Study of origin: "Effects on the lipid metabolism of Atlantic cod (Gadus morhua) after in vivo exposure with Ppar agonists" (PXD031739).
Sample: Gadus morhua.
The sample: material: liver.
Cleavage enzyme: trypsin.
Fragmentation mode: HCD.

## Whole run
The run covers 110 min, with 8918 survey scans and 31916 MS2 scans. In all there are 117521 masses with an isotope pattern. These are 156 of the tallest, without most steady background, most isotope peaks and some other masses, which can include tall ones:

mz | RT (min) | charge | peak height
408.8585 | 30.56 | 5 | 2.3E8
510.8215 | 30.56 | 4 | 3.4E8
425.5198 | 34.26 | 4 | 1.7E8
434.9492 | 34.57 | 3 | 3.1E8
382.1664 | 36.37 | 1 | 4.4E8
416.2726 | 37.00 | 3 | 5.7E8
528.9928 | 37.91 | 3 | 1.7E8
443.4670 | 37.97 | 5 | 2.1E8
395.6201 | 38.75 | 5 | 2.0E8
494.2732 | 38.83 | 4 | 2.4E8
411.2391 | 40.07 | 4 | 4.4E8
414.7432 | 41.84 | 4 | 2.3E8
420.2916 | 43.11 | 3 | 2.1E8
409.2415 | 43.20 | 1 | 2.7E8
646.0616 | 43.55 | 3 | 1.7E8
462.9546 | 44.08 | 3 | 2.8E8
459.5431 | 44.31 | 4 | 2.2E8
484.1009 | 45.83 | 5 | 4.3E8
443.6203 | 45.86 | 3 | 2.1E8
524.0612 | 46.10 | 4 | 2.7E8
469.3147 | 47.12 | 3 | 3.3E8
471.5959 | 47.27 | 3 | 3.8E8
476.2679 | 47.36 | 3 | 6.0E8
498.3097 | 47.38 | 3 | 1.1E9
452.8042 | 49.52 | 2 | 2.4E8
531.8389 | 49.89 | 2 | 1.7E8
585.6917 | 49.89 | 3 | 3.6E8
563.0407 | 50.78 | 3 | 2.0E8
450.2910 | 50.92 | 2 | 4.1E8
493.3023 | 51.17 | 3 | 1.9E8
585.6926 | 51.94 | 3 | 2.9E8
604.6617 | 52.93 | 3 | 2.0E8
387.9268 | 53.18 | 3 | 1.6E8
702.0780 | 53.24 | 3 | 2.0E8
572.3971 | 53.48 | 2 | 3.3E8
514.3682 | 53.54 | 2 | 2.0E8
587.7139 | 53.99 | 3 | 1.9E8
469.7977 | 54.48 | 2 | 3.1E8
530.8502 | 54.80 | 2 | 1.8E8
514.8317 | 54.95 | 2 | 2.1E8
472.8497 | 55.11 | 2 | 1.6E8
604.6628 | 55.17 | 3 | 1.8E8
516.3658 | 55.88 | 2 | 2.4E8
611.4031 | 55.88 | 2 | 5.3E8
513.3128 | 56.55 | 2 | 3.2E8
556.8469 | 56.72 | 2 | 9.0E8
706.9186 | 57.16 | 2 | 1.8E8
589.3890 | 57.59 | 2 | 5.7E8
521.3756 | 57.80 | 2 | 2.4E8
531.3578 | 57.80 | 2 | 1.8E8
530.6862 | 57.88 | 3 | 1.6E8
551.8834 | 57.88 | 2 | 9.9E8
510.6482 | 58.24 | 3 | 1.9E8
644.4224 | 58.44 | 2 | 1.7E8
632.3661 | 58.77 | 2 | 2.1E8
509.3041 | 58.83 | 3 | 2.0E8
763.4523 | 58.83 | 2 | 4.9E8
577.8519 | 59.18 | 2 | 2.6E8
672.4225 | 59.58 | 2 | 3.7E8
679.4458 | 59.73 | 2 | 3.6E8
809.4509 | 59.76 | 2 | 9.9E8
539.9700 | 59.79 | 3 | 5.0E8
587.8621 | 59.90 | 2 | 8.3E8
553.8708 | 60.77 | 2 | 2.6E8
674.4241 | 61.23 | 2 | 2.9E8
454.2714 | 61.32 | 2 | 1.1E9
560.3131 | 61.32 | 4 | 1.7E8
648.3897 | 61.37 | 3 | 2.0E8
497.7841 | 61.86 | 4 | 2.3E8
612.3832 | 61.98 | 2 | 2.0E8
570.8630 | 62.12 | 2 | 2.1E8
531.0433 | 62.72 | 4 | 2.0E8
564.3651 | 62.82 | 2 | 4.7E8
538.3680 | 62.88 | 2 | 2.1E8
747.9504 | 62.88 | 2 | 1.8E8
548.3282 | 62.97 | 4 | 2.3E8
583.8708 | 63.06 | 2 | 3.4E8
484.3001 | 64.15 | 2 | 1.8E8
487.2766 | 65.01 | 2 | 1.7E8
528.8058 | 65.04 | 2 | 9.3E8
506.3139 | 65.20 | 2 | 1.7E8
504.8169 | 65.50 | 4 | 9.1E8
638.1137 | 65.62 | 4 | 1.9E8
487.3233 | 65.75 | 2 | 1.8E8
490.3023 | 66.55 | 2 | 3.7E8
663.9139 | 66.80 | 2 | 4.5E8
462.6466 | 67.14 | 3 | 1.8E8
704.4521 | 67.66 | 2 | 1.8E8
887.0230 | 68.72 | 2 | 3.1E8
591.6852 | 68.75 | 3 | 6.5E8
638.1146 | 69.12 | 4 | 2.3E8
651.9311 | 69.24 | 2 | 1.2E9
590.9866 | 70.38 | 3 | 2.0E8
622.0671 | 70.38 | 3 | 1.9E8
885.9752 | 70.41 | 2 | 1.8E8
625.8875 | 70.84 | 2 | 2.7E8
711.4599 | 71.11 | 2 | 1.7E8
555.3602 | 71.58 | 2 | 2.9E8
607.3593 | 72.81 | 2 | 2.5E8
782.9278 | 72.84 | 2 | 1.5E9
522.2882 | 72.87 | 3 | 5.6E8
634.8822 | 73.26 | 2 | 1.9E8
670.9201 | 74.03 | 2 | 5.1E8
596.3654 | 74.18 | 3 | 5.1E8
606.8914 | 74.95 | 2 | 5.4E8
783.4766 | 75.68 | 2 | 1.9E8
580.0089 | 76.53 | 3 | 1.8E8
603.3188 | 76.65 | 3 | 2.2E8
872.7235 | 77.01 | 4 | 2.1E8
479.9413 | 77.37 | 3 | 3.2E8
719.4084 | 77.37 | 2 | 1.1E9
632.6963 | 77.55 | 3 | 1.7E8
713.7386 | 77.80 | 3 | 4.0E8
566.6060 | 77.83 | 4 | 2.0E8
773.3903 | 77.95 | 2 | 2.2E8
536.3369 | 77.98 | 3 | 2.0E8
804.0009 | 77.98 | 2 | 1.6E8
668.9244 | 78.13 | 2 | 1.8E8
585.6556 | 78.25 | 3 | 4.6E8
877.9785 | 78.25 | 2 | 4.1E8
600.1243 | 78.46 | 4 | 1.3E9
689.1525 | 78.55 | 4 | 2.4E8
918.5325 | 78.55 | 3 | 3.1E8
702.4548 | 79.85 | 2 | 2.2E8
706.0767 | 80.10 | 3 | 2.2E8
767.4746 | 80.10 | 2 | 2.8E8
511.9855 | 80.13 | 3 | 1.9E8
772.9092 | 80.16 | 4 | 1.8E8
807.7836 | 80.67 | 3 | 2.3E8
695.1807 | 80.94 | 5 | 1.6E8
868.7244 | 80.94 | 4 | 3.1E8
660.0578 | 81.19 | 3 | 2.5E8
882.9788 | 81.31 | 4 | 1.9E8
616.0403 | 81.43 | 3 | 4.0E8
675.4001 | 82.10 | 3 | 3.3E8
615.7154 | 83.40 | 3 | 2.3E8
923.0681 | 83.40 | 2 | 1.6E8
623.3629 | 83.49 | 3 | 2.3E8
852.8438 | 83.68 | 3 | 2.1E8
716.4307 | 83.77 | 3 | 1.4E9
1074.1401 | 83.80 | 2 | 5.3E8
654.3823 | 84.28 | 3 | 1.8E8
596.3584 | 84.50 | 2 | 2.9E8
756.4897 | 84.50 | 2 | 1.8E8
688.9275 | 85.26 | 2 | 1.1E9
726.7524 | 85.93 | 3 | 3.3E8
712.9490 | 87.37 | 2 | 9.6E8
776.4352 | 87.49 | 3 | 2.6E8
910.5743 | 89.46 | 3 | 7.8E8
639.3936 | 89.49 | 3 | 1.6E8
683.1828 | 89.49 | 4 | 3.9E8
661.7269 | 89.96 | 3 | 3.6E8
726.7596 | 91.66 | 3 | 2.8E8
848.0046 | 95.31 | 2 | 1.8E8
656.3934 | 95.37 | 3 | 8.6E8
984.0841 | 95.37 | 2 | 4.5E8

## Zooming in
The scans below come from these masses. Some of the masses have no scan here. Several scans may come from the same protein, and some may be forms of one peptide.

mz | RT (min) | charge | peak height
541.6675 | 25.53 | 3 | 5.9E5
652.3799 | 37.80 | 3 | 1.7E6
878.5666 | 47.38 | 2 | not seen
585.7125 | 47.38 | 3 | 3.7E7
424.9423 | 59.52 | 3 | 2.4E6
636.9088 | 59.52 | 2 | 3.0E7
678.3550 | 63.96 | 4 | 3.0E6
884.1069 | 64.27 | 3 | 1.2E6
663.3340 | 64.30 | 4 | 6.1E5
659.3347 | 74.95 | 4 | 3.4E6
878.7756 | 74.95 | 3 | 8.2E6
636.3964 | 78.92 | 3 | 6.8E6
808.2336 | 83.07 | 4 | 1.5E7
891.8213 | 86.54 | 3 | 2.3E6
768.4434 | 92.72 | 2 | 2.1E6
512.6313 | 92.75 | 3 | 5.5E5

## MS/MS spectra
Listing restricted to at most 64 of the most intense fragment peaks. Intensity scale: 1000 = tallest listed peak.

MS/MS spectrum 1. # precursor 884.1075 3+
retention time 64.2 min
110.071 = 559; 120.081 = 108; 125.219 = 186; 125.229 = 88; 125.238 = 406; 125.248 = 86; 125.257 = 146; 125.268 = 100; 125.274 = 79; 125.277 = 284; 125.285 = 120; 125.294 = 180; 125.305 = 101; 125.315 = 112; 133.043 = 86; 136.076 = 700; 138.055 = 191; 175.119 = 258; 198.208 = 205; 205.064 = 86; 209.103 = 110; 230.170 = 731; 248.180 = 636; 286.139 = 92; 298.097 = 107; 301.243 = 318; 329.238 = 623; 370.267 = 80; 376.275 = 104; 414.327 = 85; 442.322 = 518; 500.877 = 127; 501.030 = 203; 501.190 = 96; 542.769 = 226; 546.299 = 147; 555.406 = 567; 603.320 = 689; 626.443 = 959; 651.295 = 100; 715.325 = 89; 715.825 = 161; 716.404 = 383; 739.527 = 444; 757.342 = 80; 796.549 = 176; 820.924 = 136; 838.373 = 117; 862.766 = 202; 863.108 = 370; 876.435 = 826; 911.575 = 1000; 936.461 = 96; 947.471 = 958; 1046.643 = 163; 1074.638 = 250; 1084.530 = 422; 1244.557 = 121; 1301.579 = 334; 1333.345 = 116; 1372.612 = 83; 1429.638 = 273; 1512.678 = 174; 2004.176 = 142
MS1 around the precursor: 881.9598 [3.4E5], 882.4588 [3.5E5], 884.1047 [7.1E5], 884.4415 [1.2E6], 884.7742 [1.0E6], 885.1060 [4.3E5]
Sequence: (+229.16)-VILALGDYM(+15.99)GAGC(+57.02)HAC(+57.02)IGGTNVR (0.99)
From: RNA helicase (eif4a1a, A0A8C5B5F3)
Labelled peaks:
* 110.07 = imm H
* 133.04 = imm C(cam)
* 136.08 = imm Y
* 175.12 = y1
* 205.06 = internal M(+15.99)G
* 209.10 = internal HA
* 230.17 = intact tag
* 286.14 = internal LGD
* 298.10 = internal C(+57.02)H
* 301.24 = a1
* 329.24 = b1
* 414.33 = a2
* 442.32 = b2
* 542.77 = y10^2
* 546.30 = y5
* 555.41 = b3
* 603.32 = y6
* 626.44 = b4
* 651.30 = y12^2
* 715.33 = y14^2
* 716.40 = y7
* 739.53 = b5
* 796.55 = b6
* 876.44 = y8
* 911.58 = b7
* 947.47 = y9
* 1046.64 = a8
* 1074.64 = b8
* 1084.53 = y10
* 1244.56 = y11
* 1301.58 = y12
* 1372.61 = y13
* 1429.64 = y14
* 1512.68 = y15-CH4SO

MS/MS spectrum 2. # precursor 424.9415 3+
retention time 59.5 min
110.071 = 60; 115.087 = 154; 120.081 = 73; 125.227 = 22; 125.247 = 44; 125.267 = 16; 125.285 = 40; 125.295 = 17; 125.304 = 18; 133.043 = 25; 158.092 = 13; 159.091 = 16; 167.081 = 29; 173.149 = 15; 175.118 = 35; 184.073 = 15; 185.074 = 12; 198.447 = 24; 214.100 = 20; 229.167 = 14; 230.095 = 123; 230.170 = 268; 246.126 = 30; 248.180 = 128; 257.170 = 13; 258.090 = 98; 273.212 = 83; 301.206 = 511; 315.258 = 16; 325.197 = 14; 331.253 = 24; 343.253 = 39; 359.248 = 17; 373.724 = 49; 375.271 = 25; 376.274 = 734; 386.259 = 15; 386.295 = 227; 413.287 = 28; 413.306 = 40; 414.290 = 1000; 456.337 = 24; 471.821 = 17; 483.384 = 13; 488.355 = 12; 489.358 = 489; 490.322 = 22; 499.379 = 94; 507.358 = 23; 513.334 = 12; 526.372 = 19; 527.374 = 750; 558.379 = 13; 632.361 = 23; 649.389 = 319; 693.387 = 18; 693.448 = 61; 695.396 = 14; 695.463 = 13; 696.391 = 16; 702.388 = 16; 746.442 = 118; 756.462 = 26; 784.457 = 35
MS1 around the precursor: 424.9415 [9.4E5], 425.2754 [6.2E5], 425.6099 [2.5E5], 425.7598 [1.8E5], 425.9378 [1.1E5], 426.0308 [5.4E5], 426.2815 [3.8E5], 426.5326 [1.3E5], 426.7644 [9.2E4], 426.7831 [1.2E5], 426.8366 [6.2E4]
Sequence: (+229.16)-AIIPC(+57.02)IK(+229.16) (0.99)
From: RNA helicase (eif4a1a, A0A8C5B5F3)
Labelled peaks:
* 133.04 = imm C(cam)
* 230.10 = internal PC(+57.02)-CO
* 230.17 = intact tag
* 258.09 = internal PC(+57.02)
* 273.21 = a1
* 301.21 = b1
* 325.20 = y3^2
* 359.25 = y1-NH3
* 373.72 = y4^2
* 376.27 = y1
* 386.30 = a2
* 414.29 = b2
* 489.36 = y2
* 499.38 = a3
* 527.37 = b3
* 632.36 = y3-NH3
* 649.39 = y3
* 746.44 = y4
* 756.46 = a5
* 784.46 = b5

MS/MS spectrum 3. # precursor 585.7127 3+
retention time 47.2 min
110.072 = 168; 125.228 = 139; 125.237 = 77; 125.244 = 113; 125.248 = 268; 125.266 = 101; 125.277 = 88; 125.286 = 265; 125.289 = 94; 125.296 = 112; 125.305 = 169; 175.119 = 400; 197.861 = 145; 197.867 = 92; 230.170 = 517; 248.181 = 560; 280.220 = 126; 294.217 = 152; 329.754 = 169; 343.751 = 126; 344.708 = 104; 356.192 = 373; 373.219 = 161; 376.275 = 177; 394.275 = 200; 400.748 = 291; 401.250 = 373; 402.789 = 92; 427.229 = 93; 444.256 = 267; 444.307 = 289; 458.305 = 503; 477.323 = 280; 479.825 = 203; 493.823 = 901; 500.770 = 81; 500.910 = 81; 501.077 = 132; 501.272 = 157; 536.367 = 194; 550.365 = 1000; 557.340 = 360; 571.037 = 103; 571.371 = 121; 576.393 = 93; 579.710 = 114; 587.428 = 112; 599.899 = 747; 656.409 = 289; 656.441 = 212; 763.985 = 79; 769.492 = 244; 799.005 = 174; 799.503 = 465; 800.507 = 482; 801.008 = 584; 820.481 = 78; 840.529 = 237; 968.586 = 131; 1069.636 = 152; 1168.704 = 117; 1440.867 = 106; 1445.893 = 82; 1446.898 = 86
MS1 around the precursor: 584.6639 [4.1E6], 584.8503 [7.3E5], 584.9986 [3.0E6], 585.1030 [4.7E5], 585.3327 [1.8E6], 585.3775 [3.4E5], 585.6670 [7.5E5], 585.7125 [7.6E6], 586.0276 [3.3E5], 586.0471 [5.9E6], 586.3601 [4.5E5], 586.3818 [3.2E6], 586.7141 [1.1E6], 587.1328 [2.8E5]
Sequence: (+229.16)-K(+229.16)VTQALVLAPTR (0.99)
From: RNA helicase (eif4a1a, A0A8C5B5F3)
Labelled peaks:
* 175.12 = y1
* 230.17 = intact tag
* 294.22 = b1^2
* 343.75 = b2^2
* 356.19 = y3-NH3
* 373.22 = y3
* 394.28 = b3^2
* 427.23 = y4-NH3
* 444.26 = y4
* 458.31 = b4^2
* 493.82 = b5^2
* 550.37 = b6^2
* 557.34 = y5
* 579.71 = parent-H2O^3
* 587.43 = b1
* 599.90 = b7^2
* 656.41 = y6
* 656.44 = b8^2
* 769.49 = y7
* 840.53 = y8
* 968.59 = y9
* 1069.64 = y10
* 1168.70 = y11

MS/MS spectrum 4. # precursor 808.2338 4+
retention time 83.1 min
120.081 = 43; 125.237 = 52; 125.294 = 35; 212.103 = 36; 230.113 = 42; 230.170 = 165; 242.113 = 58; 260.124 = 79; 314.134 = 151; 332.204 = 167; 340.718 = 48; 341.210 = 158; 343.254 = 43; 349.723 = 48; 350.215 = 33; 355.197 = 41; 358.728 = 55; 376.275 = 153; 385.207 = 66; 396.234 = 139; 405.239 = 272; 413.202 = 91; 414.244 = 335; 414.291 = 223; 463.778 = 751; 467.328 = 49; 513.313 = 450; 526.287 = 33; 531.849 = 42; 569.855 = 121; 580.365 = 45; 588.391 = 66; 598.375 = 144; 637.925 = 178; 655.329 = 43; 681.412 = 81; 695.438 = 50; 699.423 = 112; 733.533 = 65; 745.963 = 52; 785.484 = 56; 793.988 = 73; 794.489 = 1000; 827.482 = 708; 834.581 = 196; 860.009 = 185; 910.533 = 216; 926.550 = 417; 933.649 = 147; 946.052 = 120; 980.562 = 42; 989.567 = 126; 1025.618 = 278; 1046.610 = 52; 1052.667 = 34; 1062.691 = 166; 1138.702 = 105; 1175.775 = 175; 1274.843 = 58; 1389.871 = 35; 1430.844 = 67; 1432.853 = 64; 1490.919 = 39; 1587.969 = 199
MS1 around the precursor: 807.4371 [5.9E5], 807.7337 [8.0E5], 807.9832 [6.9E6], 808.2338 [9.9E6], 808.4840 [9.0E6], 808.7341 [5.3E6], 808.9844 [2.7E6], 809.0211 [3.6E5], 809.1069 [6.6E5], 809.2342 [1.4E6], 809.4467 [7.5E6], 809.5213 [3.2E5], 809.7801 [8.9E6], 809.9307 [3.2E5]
Sequence: (+229.16)-LAPSTQVVLLSATMPTDVLEVTK(+229.16)K(+229.16) isolated at M+1 (0.99)
From: RNA helicase (eif4a1a, A0A8C5B5F3)
Labelled peaks:
* 212.10 = internal TQ-H2O
* 230.11 = internal TQ
* 230.17 = intact tag
* 242.11 = internal SAT-H2O
* 260.12 = internal SAT
* 314.13 = internal PTD
* 343.25 = b1
* 376.28 = y1
* 413.20 = internal PTDV
* 414.29 = b2
* 467.33 = y4^2
* 526.29 = internal PTDVL
* 531.85 = y5^2
* 580.37 = b4-H2O
* 588.39 = y6^2
* 598.38 = b4
* 637.93 = y7^2
* 655.33 = internal PTDVLE
* 681.41 = b5-H2O
* 695.44 = y8^2
* 699.42 = b5
* 733.53 = y2
* 745.96 = y9^2
* 785.48 = y10-H2O^2
* 794.49 = y10^2
* 827.48 = b6
* 834.58 = y3
* 860.01 = y11^2
* 910.53 = y12^2
* 926.55 = b7
* 933.65 = y4
* 946.05 = y13^2
* 980.56 = y14-H2O^2
* 989.57 = y14^2
* 1025.62 = b8
* 1062.69 = y5
* 1138.70 = b9
* 1175.78 = y6
* 1274.84 = y7
* 1389.87 = y8
* 1490.92 = y9
* 1587.97 = y10

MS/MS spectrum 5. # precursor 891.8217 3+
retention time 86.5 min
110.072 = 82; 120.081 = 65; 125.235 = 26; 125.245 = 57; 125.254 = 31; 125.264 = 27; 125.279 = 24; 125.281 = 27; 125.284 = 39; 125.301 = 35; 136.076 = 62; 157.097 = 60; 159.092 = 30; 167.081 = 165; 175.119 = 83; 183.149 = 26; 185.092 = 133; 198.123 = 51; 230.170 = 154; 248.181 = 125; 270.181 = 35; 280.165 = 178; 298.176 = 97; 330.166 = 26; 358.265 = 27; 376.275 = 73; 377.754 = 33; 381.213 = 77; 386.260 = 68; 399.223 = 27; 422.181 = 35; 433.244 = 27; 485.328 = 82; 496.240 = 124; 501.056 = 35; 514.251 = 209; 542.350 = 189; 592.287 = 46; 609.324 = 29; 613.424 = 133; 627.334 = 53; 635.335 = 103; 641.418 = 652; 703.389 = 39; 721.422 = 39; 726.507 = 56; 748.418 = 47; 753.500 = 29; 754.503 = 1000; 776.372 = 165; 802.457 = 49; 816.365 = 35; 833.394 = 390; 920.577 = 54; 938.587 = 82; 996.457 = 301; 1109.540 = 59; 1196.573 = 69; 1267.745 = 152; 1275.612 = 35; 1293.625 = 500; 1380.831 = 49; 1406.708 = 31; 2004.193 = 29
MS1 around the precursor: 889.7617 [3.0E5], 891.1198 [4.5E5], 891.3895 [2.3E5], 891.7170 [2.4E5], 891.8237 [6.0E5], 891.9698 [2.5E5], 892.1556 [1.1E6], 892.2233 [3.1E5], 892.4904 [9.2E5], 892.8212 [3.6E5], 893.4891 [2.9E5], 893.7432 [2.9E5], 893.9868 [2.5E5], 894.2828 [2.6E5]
Sequence: (+229.16)-GVVGVLPSLTDLPSLYGPSGLSC(+57.02)R (0.99)
From: TRPM8 channel-associated factor homolog (LOC115544376, A0A8C5CWV4)
Labelled peaks:
* 136.08 = imm Y
* 157.10 = internal VG
* 167.08 = internal PS-H2O
* 175.12 = y1
* 185.09 = internal PS
* 230.17 = intact tag
* 270.18 = internal GVL
* 280.17 = internal LPS-H2O
* 298.18 = internal LPS
* 330.17 = internal LTD
* 358.27 = a2
* 386.26 = b2
* 399.22 = internal PSLT
* 422.18 = y3
* 485.33 = b3
* 514.25 = internal PSLTD
* 542.35 = b4
* 592.29 = y5
* 613.42 = a5
* 627.33 = internal PSLTDL
* 641.42 = b5
* 726.51 = a6
* 754.50 = b6
* 776.37 = y7
* 816.37 = y8-NH3
* 833.39 = y8
* 920.58 = b8-H2O
* 938.59 = b8
* 996.46 = y9
* 1109.54 = y10
* 1196.57 = y11
* 1267.75 = b11
* 1275.61 = y12-H2O
* 1293.63 = y12
* 1380.83 = b12
* 1406.71 = y13

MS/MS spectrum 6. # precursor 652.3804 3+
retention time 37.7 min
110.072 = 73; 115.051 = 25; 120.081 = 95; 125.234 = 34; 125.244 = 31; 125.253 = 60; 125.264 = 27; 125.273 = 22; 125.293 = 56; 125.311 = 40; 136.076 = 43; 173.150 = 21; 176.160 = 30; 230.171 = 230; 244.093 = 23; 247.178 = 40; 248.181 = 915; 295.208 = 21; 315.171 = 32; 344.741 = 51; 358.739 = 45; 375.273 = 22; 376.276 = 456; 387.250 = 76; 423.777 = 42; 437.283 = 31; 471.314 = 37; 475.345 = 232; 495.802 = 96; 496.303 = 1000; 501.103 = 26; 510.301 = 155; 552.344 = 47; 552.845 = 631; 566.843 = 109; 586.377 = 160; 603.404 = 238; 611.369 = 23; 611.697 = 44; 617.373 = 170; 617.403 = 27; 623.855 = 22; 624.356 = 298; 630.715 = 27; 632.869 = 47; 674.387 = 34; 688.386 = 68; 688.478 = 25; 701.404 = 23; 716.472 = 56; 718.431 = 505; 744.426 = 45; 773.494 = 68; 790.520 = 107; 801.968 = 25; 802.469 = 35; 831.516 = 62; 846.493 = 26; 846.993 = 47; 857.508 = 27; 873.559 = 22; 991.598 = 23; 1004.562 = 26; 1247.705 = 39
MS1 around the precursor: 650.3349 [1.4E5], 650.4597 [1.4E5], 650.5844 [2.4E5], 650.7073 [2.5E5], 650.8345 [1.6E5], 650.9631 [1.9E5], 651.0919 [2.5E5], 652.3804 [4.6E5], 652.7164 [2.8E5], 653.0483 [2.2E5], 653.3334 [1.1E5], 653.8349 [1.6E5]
Sequence: no peptide assigned

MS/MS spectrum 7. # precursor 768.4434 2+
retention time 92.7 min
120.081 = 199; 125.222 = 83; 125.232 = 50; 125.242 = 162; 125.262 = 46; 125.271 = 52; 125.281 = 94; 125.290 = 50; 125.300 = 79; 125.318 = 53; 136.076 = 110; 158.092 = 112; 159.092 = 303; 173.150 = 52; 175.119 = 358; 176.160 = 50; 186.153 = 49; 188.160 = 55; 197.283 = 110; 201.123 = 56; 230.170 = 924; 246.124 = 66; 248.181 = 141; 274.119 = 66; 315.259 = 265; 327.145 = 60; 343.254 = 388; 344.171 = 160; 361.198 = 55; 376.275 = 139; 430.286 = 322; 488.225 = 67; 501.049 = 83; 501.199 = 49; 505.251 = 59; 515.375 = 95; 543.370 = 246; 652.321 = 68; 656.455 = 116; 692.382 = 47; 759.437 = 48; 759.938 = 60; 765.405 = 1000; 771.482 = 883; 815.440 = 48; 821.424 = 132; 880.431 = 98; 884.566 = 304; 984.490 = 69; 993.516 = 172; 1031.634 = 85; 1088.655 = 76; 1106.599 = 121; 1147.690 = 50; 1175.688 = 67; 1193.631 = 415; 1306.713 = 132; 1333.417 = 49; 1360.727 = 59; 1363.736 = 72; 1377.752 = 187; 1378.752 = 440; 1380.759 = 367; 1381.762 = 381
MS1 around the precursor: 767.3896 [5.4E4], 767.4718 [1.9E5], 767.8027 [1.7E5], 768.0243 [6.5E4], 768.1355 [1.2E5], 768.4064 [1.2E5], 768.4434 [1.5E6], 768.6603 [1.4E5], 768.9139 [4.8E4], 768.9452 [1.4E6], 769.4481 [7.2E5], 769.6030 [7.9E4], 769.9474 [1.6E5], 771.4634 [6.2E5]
Sequence: (+229.16)-LSILDLFGSWR (0.99)
From: Solute carrier family 22 member 16 (slc22a16, A0A8C5BE90)
Labelled peaks:
* 120.08 = imm F
* 158.09 = y1-NH3
* 159.09 = imm W
* 175.12 = y1
* 201.12 = internal SI
* 230.17 = intact tag
* 246.12 = internal SW-CO
* 274.12 = internal SW
* 315.26 = a1
* 343.25 = b1
* 344.17 = y2-NH3
* 361.20 = y2
* 430.29 = b2
* 488.23 = y4-NH3
* 505.25 = y4
* 515.38 = a3
* 543.37 = b3
* 652.32 = y5
* 656.46 = b4
* 759.44 = parent-H2O^2
* 759.94 = parent-H2O^2+i
* 765.41 = y6
* 771.48 = b5
* 880.43 = y7
* 884.57 = b6
* 993.52 = y8
* 1031.63 = b7
* 1088.66 = b8
* 1106.60 = y9
* 1147.69 = a9
* 1175.69 = b9
* 1193.63 = y10

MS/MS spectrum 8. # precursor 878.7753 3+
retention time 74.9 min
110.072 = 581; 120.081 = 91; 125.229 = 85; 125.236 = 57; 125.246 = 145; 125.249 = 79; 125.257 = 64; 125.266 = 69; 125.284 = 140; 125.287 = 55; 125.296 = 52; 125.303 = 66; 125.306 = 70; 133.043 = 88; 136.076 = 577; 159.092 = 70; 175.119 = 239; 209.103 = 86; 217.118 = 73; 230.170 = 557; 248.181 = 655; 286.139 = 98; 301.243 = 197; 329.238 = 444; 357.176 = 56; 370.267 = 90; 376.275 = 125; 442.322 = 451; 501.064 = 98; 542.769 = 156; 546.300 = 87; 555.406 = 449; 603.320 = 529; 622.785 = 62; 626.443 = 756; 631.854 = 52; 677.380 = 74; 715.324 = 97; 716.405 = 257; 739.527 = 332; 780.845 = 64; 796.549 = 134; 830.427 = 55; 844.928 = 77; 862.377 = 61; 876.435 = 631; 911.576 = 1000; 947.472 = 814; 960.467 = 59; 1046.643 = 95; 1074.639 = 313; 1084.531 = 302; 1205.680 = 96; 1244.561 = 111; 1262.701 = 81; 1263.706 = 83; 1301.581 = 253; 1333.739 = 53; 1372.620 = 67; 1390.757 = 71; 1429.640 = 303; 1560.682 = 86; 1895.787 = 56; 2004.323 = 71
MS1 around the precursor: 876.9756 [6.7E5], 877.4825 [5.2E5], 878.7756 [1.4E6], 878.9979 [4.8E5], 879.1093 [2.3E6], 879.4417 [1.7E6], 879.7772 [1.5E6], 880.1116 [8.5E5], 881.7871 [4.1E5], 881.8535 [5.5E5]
Compared with scan 1, the neutral mass is about 16.00 Da lighter. Recurring here: that scan's y9, y10, y10^2, y11, y12, y13, y14 and y14^2.
Sequence: (+229.16)-VILALGDYMGAGC(+57.02)HAC(+57.02)IGGTNVR (0.99)
From: RNA helicase (eif4a1a, A0A8C5B5F3)
Labelled peaks:
* 110.07 = imm H
* 133.04 = imm C(cam)
* 136.08 = imm Y
* 175.12 = y1
* 209.10 = internal HA
* 230.17 = intact tag
* 286.14 = internal LGD
* 301.24 = a1
* 329.24 = b1
* 357.18 = internal ALGD
* 442.32 = b2
* 542.77 = y10^2
* 546.30 = y5
* 555.41 = b3
* 603.32 = y6
* 622.79 = y11^2
* 626.44 = b4
* 715.32 = y14^2
* 716.41 = y7
* 739.53 = b5
* 780.85 = y15^2
* 796.55 = b6
* 862.38 = y16^2
* 876.44 = y8
* 911.58 = b7
* 947.47 = y9
* 1046.64 = a8
* 1074.64 = b8
* 1084.53 = y10
* 1205.68 = b9
* 1244.56 = y11
* 1262.70 = b10
* 1263.71 = b10+i
* 1301.58 = y12
* 1333.74 = b11
* 1372.62 = y13
* 1390.76 = b12
* 1429.64 = y14
* 1560.68 = y15
* 1895.79 = y18

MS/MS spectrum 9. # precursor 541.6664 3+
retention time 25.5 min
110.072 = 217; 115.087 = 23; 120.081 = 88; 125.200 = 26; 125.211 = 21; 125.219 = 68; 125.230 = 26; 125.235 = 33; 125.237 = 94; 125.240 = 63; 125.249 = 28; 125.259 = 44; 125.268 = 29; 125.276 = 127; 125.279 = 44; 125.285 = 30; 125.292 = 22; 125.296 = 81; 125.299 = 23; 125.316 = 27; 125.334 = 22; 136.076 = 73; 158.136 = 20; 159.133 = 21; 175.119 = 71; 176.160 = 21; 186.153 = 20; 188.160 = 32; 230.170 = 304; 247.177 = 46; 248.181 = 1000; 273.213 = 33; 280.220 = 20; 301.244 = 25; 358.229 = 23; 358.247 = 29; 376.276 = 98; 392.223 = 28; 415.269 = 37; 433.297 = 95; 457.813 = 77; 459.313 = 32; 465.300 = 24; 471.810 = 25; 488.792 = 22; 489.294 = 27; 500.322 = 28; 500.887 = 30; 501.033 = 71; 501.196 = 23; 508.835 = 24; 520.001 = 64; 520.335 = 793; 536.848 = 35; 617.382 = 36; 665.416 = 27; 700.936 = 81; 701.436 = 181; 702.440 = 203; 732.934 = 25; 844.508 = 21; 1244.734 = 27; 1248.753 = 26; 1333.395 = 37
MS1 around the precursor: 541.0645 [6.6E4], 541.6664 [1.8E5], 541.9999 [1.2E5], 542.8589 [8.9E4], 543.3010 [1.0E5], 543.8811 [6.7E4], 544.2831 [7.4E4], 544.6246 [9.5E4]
Sequence: (+229.16)-K(+229.16)QGGLGTM(+15.99)K(+229.16) (0.90)
From: thioredoxin-dependent peroxiredoxin (prdx4, A0A8C5C760)
Labelled peaks:
* 230.17 = intact tag
* 358.25 = b2^2
* 376.28 = y1
* 415.27 = b4^2
* 459.31 = y2-CH4SO
* 471.81 = b5^2
* 500.32 = b6^2
* 520.34 = parent-CH4SO^3
* 617.38 = y4-CH4SO
* 844.51 = y7-CH4SO

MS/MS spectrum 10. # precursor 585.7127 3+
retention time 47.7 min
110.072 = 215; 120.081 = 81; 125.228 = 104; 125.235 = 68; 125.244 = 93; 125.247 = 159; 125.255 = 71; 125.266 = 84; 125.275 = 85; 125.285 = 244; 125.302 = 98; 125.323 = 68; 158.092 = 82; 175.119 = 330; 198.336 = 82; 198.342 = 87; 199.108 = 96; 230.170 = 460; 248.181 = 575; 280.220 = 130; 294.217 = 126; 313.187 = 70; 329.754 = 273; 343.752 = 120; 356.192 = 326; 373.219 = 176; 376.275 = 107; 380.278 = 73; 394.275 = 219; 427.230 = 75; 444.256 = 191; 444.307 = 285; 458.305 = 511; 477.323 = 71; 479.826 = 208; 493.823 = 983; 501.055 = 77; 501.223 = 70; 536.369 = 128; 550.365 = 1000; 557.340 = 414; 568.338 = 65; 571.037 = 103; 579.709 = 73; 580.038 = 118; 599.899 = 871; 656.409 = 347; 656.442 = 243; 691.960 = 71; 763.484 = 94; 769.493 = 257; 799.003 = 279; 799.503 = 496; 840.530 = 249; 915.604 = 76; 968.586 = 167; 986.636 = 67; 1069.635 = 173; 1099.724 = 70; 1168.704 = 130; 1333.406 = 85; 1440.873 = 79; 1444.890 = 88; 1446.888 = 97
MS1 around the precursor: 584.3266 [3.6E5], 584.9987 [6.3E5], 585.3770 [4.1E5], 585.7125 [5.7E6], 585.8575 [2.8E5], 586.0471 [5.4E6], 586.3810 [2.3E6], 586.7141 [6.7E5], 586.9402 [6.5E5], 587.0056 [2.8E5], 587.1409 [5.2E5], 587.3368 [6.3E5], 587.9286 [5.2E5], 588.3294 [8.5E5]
Same precursor as scan 3. The peaks in common include scan 3's y4, y5, y6, y7, y8, y9, y10 and y11.
Sequence: (+229.16)-K(+229.16)VTQALVLAPTR (0.99)
From: RNA helicase (eif4a1a, A0A8C5B5F3)
Labelled peaks:
* 158.09 = y1-NH3
* 175.12 = y1
* 199.11 = internal PT
* 230.17 = intact tag
* 294.22 = b1^2
* 313.19 = internal QAL
* 343.75 = b2^2
* 356.19 = y3-NH3
* 373.22 = y3
* 394.28 = b3^2
* 427.23 = y4-NH3
* 444.26 = y4
* 458.31 = b4^2
* 493.82 = b5^2
* 550.37 = b6^2
* 557.34 = y5
* 579.71 = parent-H2O^3
* 580.04 = parent-NH3^3
* 599.90 = b7^2
* 656.41 = y6
* 656.44 = b8^2
* 691.96 = b9^2
* 769.49 = y7
* 840.53 = y8
* 915.60 = b4
* 968.59 = y9
* 986.64 = b5
* 1069.64 = y10
* 1099.72 = b6
* 1168.70 = y11

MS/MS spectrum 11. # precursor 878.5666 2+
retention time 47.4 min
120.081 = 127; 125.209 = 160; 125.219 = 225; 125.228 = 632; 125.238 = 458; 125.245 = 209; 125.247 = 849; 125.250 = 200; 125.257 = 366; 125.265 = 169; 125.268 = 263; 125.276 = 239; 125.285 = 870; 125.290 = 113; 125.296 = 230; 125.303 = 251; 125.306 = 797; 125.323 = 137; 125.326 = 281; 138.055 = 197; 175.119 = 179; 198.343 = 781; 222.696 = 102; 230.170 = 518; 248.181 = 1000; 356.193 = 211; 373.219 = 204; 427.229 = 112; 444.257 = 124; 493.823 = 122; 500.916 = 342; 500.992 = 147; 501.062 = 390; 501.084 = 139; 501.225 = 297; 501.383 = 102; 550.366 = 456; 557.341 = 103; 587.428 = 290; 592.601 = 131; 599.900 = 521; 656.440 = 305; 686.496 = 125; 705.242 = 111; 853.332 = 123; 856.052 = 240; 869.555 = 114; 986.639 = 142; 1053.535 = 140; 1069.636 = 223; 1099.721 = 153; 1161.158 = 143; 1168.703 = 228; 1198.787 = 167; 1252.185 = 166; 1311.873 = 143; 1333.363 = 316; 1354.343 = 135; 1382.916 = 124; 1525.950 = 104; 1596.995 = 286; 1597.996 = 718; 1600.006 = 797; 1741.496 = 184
Sequence: (+229.16)-K(+229.16)VTQALVLAPTR isolated at M+1 (0.99)
From: RNA helicase (eif4a1a, A0A8C5B5F3)
Labelled peaks:
* 175.12 = y1
* 230.17 = intact tag
* 356.19 = y3-NH3
* 373.22 = y3
* 427.23 = y4-NH3
* 444.26 = y4
* 550.37 = b6^2
* 557.34 = y5
* 587.43 = b1
* 599.90 = b7^2
* 656.44 = b8^2
* 686.50 = b2
* 869.56 = parent-NH3^2
* 986.64 = b5
* 1069.64 = y10
* 1099.72 = b6
* 1168.70 = y11
* 1198.79 = b7
* 1311.87 = b8
* 1382.92 = b9

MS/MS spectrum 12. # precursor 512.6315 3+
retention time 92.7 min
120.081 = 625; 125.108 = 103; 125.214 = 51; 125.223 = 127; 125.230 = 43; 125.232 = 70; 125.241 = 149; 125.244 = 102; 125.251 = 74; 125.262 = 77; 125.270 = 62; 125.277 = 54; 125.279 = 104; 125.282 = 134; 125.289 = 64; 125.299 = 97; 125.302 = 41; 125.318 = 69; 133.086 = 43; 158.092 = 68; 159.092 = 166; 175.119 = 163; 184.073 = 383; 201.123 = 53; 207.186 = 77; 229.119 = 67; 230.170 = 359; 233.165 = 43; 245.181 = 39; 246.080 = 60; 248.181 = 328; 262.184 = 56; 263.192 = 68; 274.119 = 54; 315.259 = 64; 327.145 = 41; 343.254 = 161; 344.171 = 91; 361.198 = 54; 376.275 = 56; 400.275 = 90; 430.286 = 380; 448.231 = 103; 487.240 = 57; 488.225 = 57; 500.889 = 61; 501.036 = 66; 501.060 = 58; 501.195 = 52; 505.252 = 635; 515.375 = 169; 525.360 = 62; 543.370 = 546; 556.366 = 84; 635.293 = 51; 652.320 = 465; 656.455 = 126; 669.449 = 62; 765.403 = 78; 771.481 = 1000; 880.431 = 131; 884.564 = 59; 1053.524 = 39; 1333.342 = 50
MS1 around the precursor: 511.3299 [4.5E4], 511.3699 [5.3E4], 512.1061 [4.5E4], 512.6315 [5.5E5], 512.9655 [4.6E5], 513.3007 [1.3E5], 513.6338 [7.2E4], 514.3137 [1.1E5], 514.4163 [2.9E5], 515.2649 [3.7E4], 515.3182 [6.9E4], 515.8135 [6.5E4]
The same neutral mass as scan 7, at another charge and at about the same time. The peaks in common include scan 7's b5, b6, y1, y2, y4, y5, y6 and y7.
Sequence: (+229.16)-LSILDLFGSWR (0.99)
From: Solute carrier family 22 member 16 (slc22a16, A0A8C5BE90)
Labelled peaks:
* 120.08 = imm F
* 158.09 = y1-NH3
* 159.09 = imm W
* 175.12 = y1
* 201.12 = internal SI
* 229.12 = internal LD
* 230.17 = intact tag
* 274.12 = internal SW
* 315.26 = a1
* 343.25 = b1
* 344.17 = y2-NH3
* 361.20 = y2
* 430.29 = b2
* 448.23 = y3
* 487.24 = y4-H2O
* 488.23 = y4-NH3
* 505.25 = y4
* 515.38 = a3
* 525.36 = b3-H2O
* 543.37 = b3
* 635.29 = y5-NH3
* 652.32 = y5
* 656.46 = b4
* 765.40 = y6
* 771.48 = b5
* 880.43 = y7
* 884.56 = b6

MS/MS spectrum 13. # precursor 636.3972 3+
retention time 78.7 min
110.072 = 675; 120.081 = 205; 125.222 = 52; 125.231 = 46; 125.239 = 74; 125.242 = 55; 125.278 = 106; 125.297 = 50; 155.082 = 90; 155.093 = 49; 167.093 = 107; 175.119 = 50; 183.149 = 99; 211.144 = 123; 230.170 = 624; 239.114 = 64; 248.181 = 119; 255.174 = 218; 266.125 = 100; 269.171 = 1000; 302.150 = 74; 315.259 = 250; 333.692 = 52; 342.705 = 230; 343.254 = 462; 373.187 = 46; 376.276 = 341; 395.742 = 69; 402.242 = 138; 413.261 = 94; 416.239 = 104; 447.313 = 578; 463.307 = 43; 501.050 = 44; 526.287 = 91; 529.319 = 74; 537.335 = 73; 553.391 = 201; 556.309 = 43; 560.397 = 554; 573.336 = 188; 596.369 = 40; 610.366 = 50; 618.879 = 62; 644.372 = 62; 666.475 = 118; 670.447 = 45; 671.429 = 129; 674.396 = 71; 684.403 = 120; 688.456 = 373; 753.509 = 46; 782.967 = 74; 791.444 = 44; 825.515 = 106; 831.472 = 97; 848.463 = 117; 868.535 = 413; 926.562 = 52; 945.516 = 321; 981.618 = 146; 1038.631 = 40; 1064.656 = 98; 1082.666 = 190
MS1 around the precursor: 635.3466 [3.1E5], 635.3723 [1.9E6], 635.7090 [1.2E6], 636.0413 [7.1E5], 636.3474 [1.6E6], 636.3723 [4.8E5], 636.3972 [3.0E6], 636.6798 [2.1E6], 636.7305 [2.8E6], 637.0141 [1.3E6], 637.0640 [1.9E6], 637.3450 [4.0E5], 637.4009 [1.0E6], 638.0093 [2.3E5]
Sequence: (+229.16)-IPLLSDLTHQIAK(+229.16) (0.99)
From: thioredoxin-dependent peroxiredoxin (prdx4, A0A8C5C760)
Labelled peaks:
* 110.07 = imm H
* 183.15 = internal PL-CO
* 211.14 = internal PL
* 230.17 = intact tag
* 239.11 = internal TH
* 266.13 = internal HQ
* 315.26 = a1
* 343.25 = b1
* 376.28 = y1
* 413.26 = y5^2
* 447.31 = y2
* 526.29 = internal PLLSD
* 553.39 = b3
* 560.40 = y3
* 610.37 = b9^2
* 666.48 = b4
* 670.45 = y4-H2O
* 671.43 = y4-NH3
* 674.40 = b10^2
* 688.46 = y4
* 753.51 = b5
* 782.97 = y12^2
* 825.52 = y5
* 868.54 = b6
* 926.56 = y6
* 981.62 = b7
* 1064.66 = b8-H2O
* 1082.67 = b8

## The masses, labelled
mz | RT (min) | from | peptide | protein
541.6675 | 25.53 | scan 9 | (+229.16)-K(+229.16)QGGLGTM(+15.99)K(+229.16) | prdx4
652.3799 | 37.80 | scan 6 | not assigned | -
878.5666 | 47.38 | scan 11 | (+229.16)-K(+229.16)VTQALVLAPTR isolated at M+1 | eif4a1a
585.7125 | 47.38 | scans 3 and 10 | (+229.16)-K(+229.16)VTQALVLAPTR | eif4a1a
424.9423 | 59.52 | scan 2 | (+229.16)-AIIPC(+57.02)IK(+229.16) | eif4a1a
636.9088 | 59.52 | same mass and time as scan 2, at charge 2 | (+229.16)-AIIPC(+57.02)IK(+229.16) | eif4a1a
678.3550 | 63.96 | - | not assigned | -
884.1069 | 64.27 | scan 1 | (+229.16)-VILALGDYM(+15.99)GAGC(+57.02)HAC(+57.02)IGGTNVR | eif4a1a
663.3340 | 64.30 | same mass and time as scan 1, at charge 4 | (+229.16)-VILALGDYM(+15.99)GAGC(+57.02)HAC(+57.02)IGGTNVR | eif4a1a
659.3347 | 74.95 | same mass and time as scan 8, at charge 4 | (+229.16)-VILALGDYMGAGC(+57.02)HAC(+57.02)IGGTNVR | eif4a1a
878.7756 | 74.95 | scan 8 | (+229.16)-VILALGDYMGAGC(+57.02)HAC(+57.02)IGGTNVR | eif4a1a
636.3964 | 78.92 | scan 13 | (+229.16)-IPLLSDLTHQIAK(+229.16) | prdx4
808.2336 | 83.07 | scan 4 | (+229.16)-LAPSTQVVLLSATMPTDVLEVTK(+229.16)K(+229.16) isolated at M+1 | eif4a1a
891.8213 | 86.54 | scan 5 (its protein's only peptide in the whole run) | (+229.16)-GVVGVLPSLTDLPSLYGPSGLSC(+57.02)R | TRPM8 channel-associated factor homolog (A0A8C5CWV4) (rests on one peptide)
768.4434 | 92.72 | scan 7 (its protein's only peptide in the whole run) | (+229.16)-LSILDLFGSWR | slc22a16 (rests on one peptide)
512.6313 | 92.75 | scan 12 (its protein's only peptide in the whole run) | (+229.16)-LSILDLFGSWR | slc22a16 (rests on one peptide)

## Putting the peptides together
- Scans 1, 2, 3, 4, 8, 10 and 11: 4 peptides of RNA helicase (eif4a1a, A0A8C5B5F3). These scans cover residues 105-111, 142-153, 162-184 and 246-269 of its 449 residues.
- Scans 9 and 13: 2 peptides of thioredoxin-dependent peroxiredoxin (prdx4, A0A8C5C760). These scans cover residues 161-182 of its 267 residues.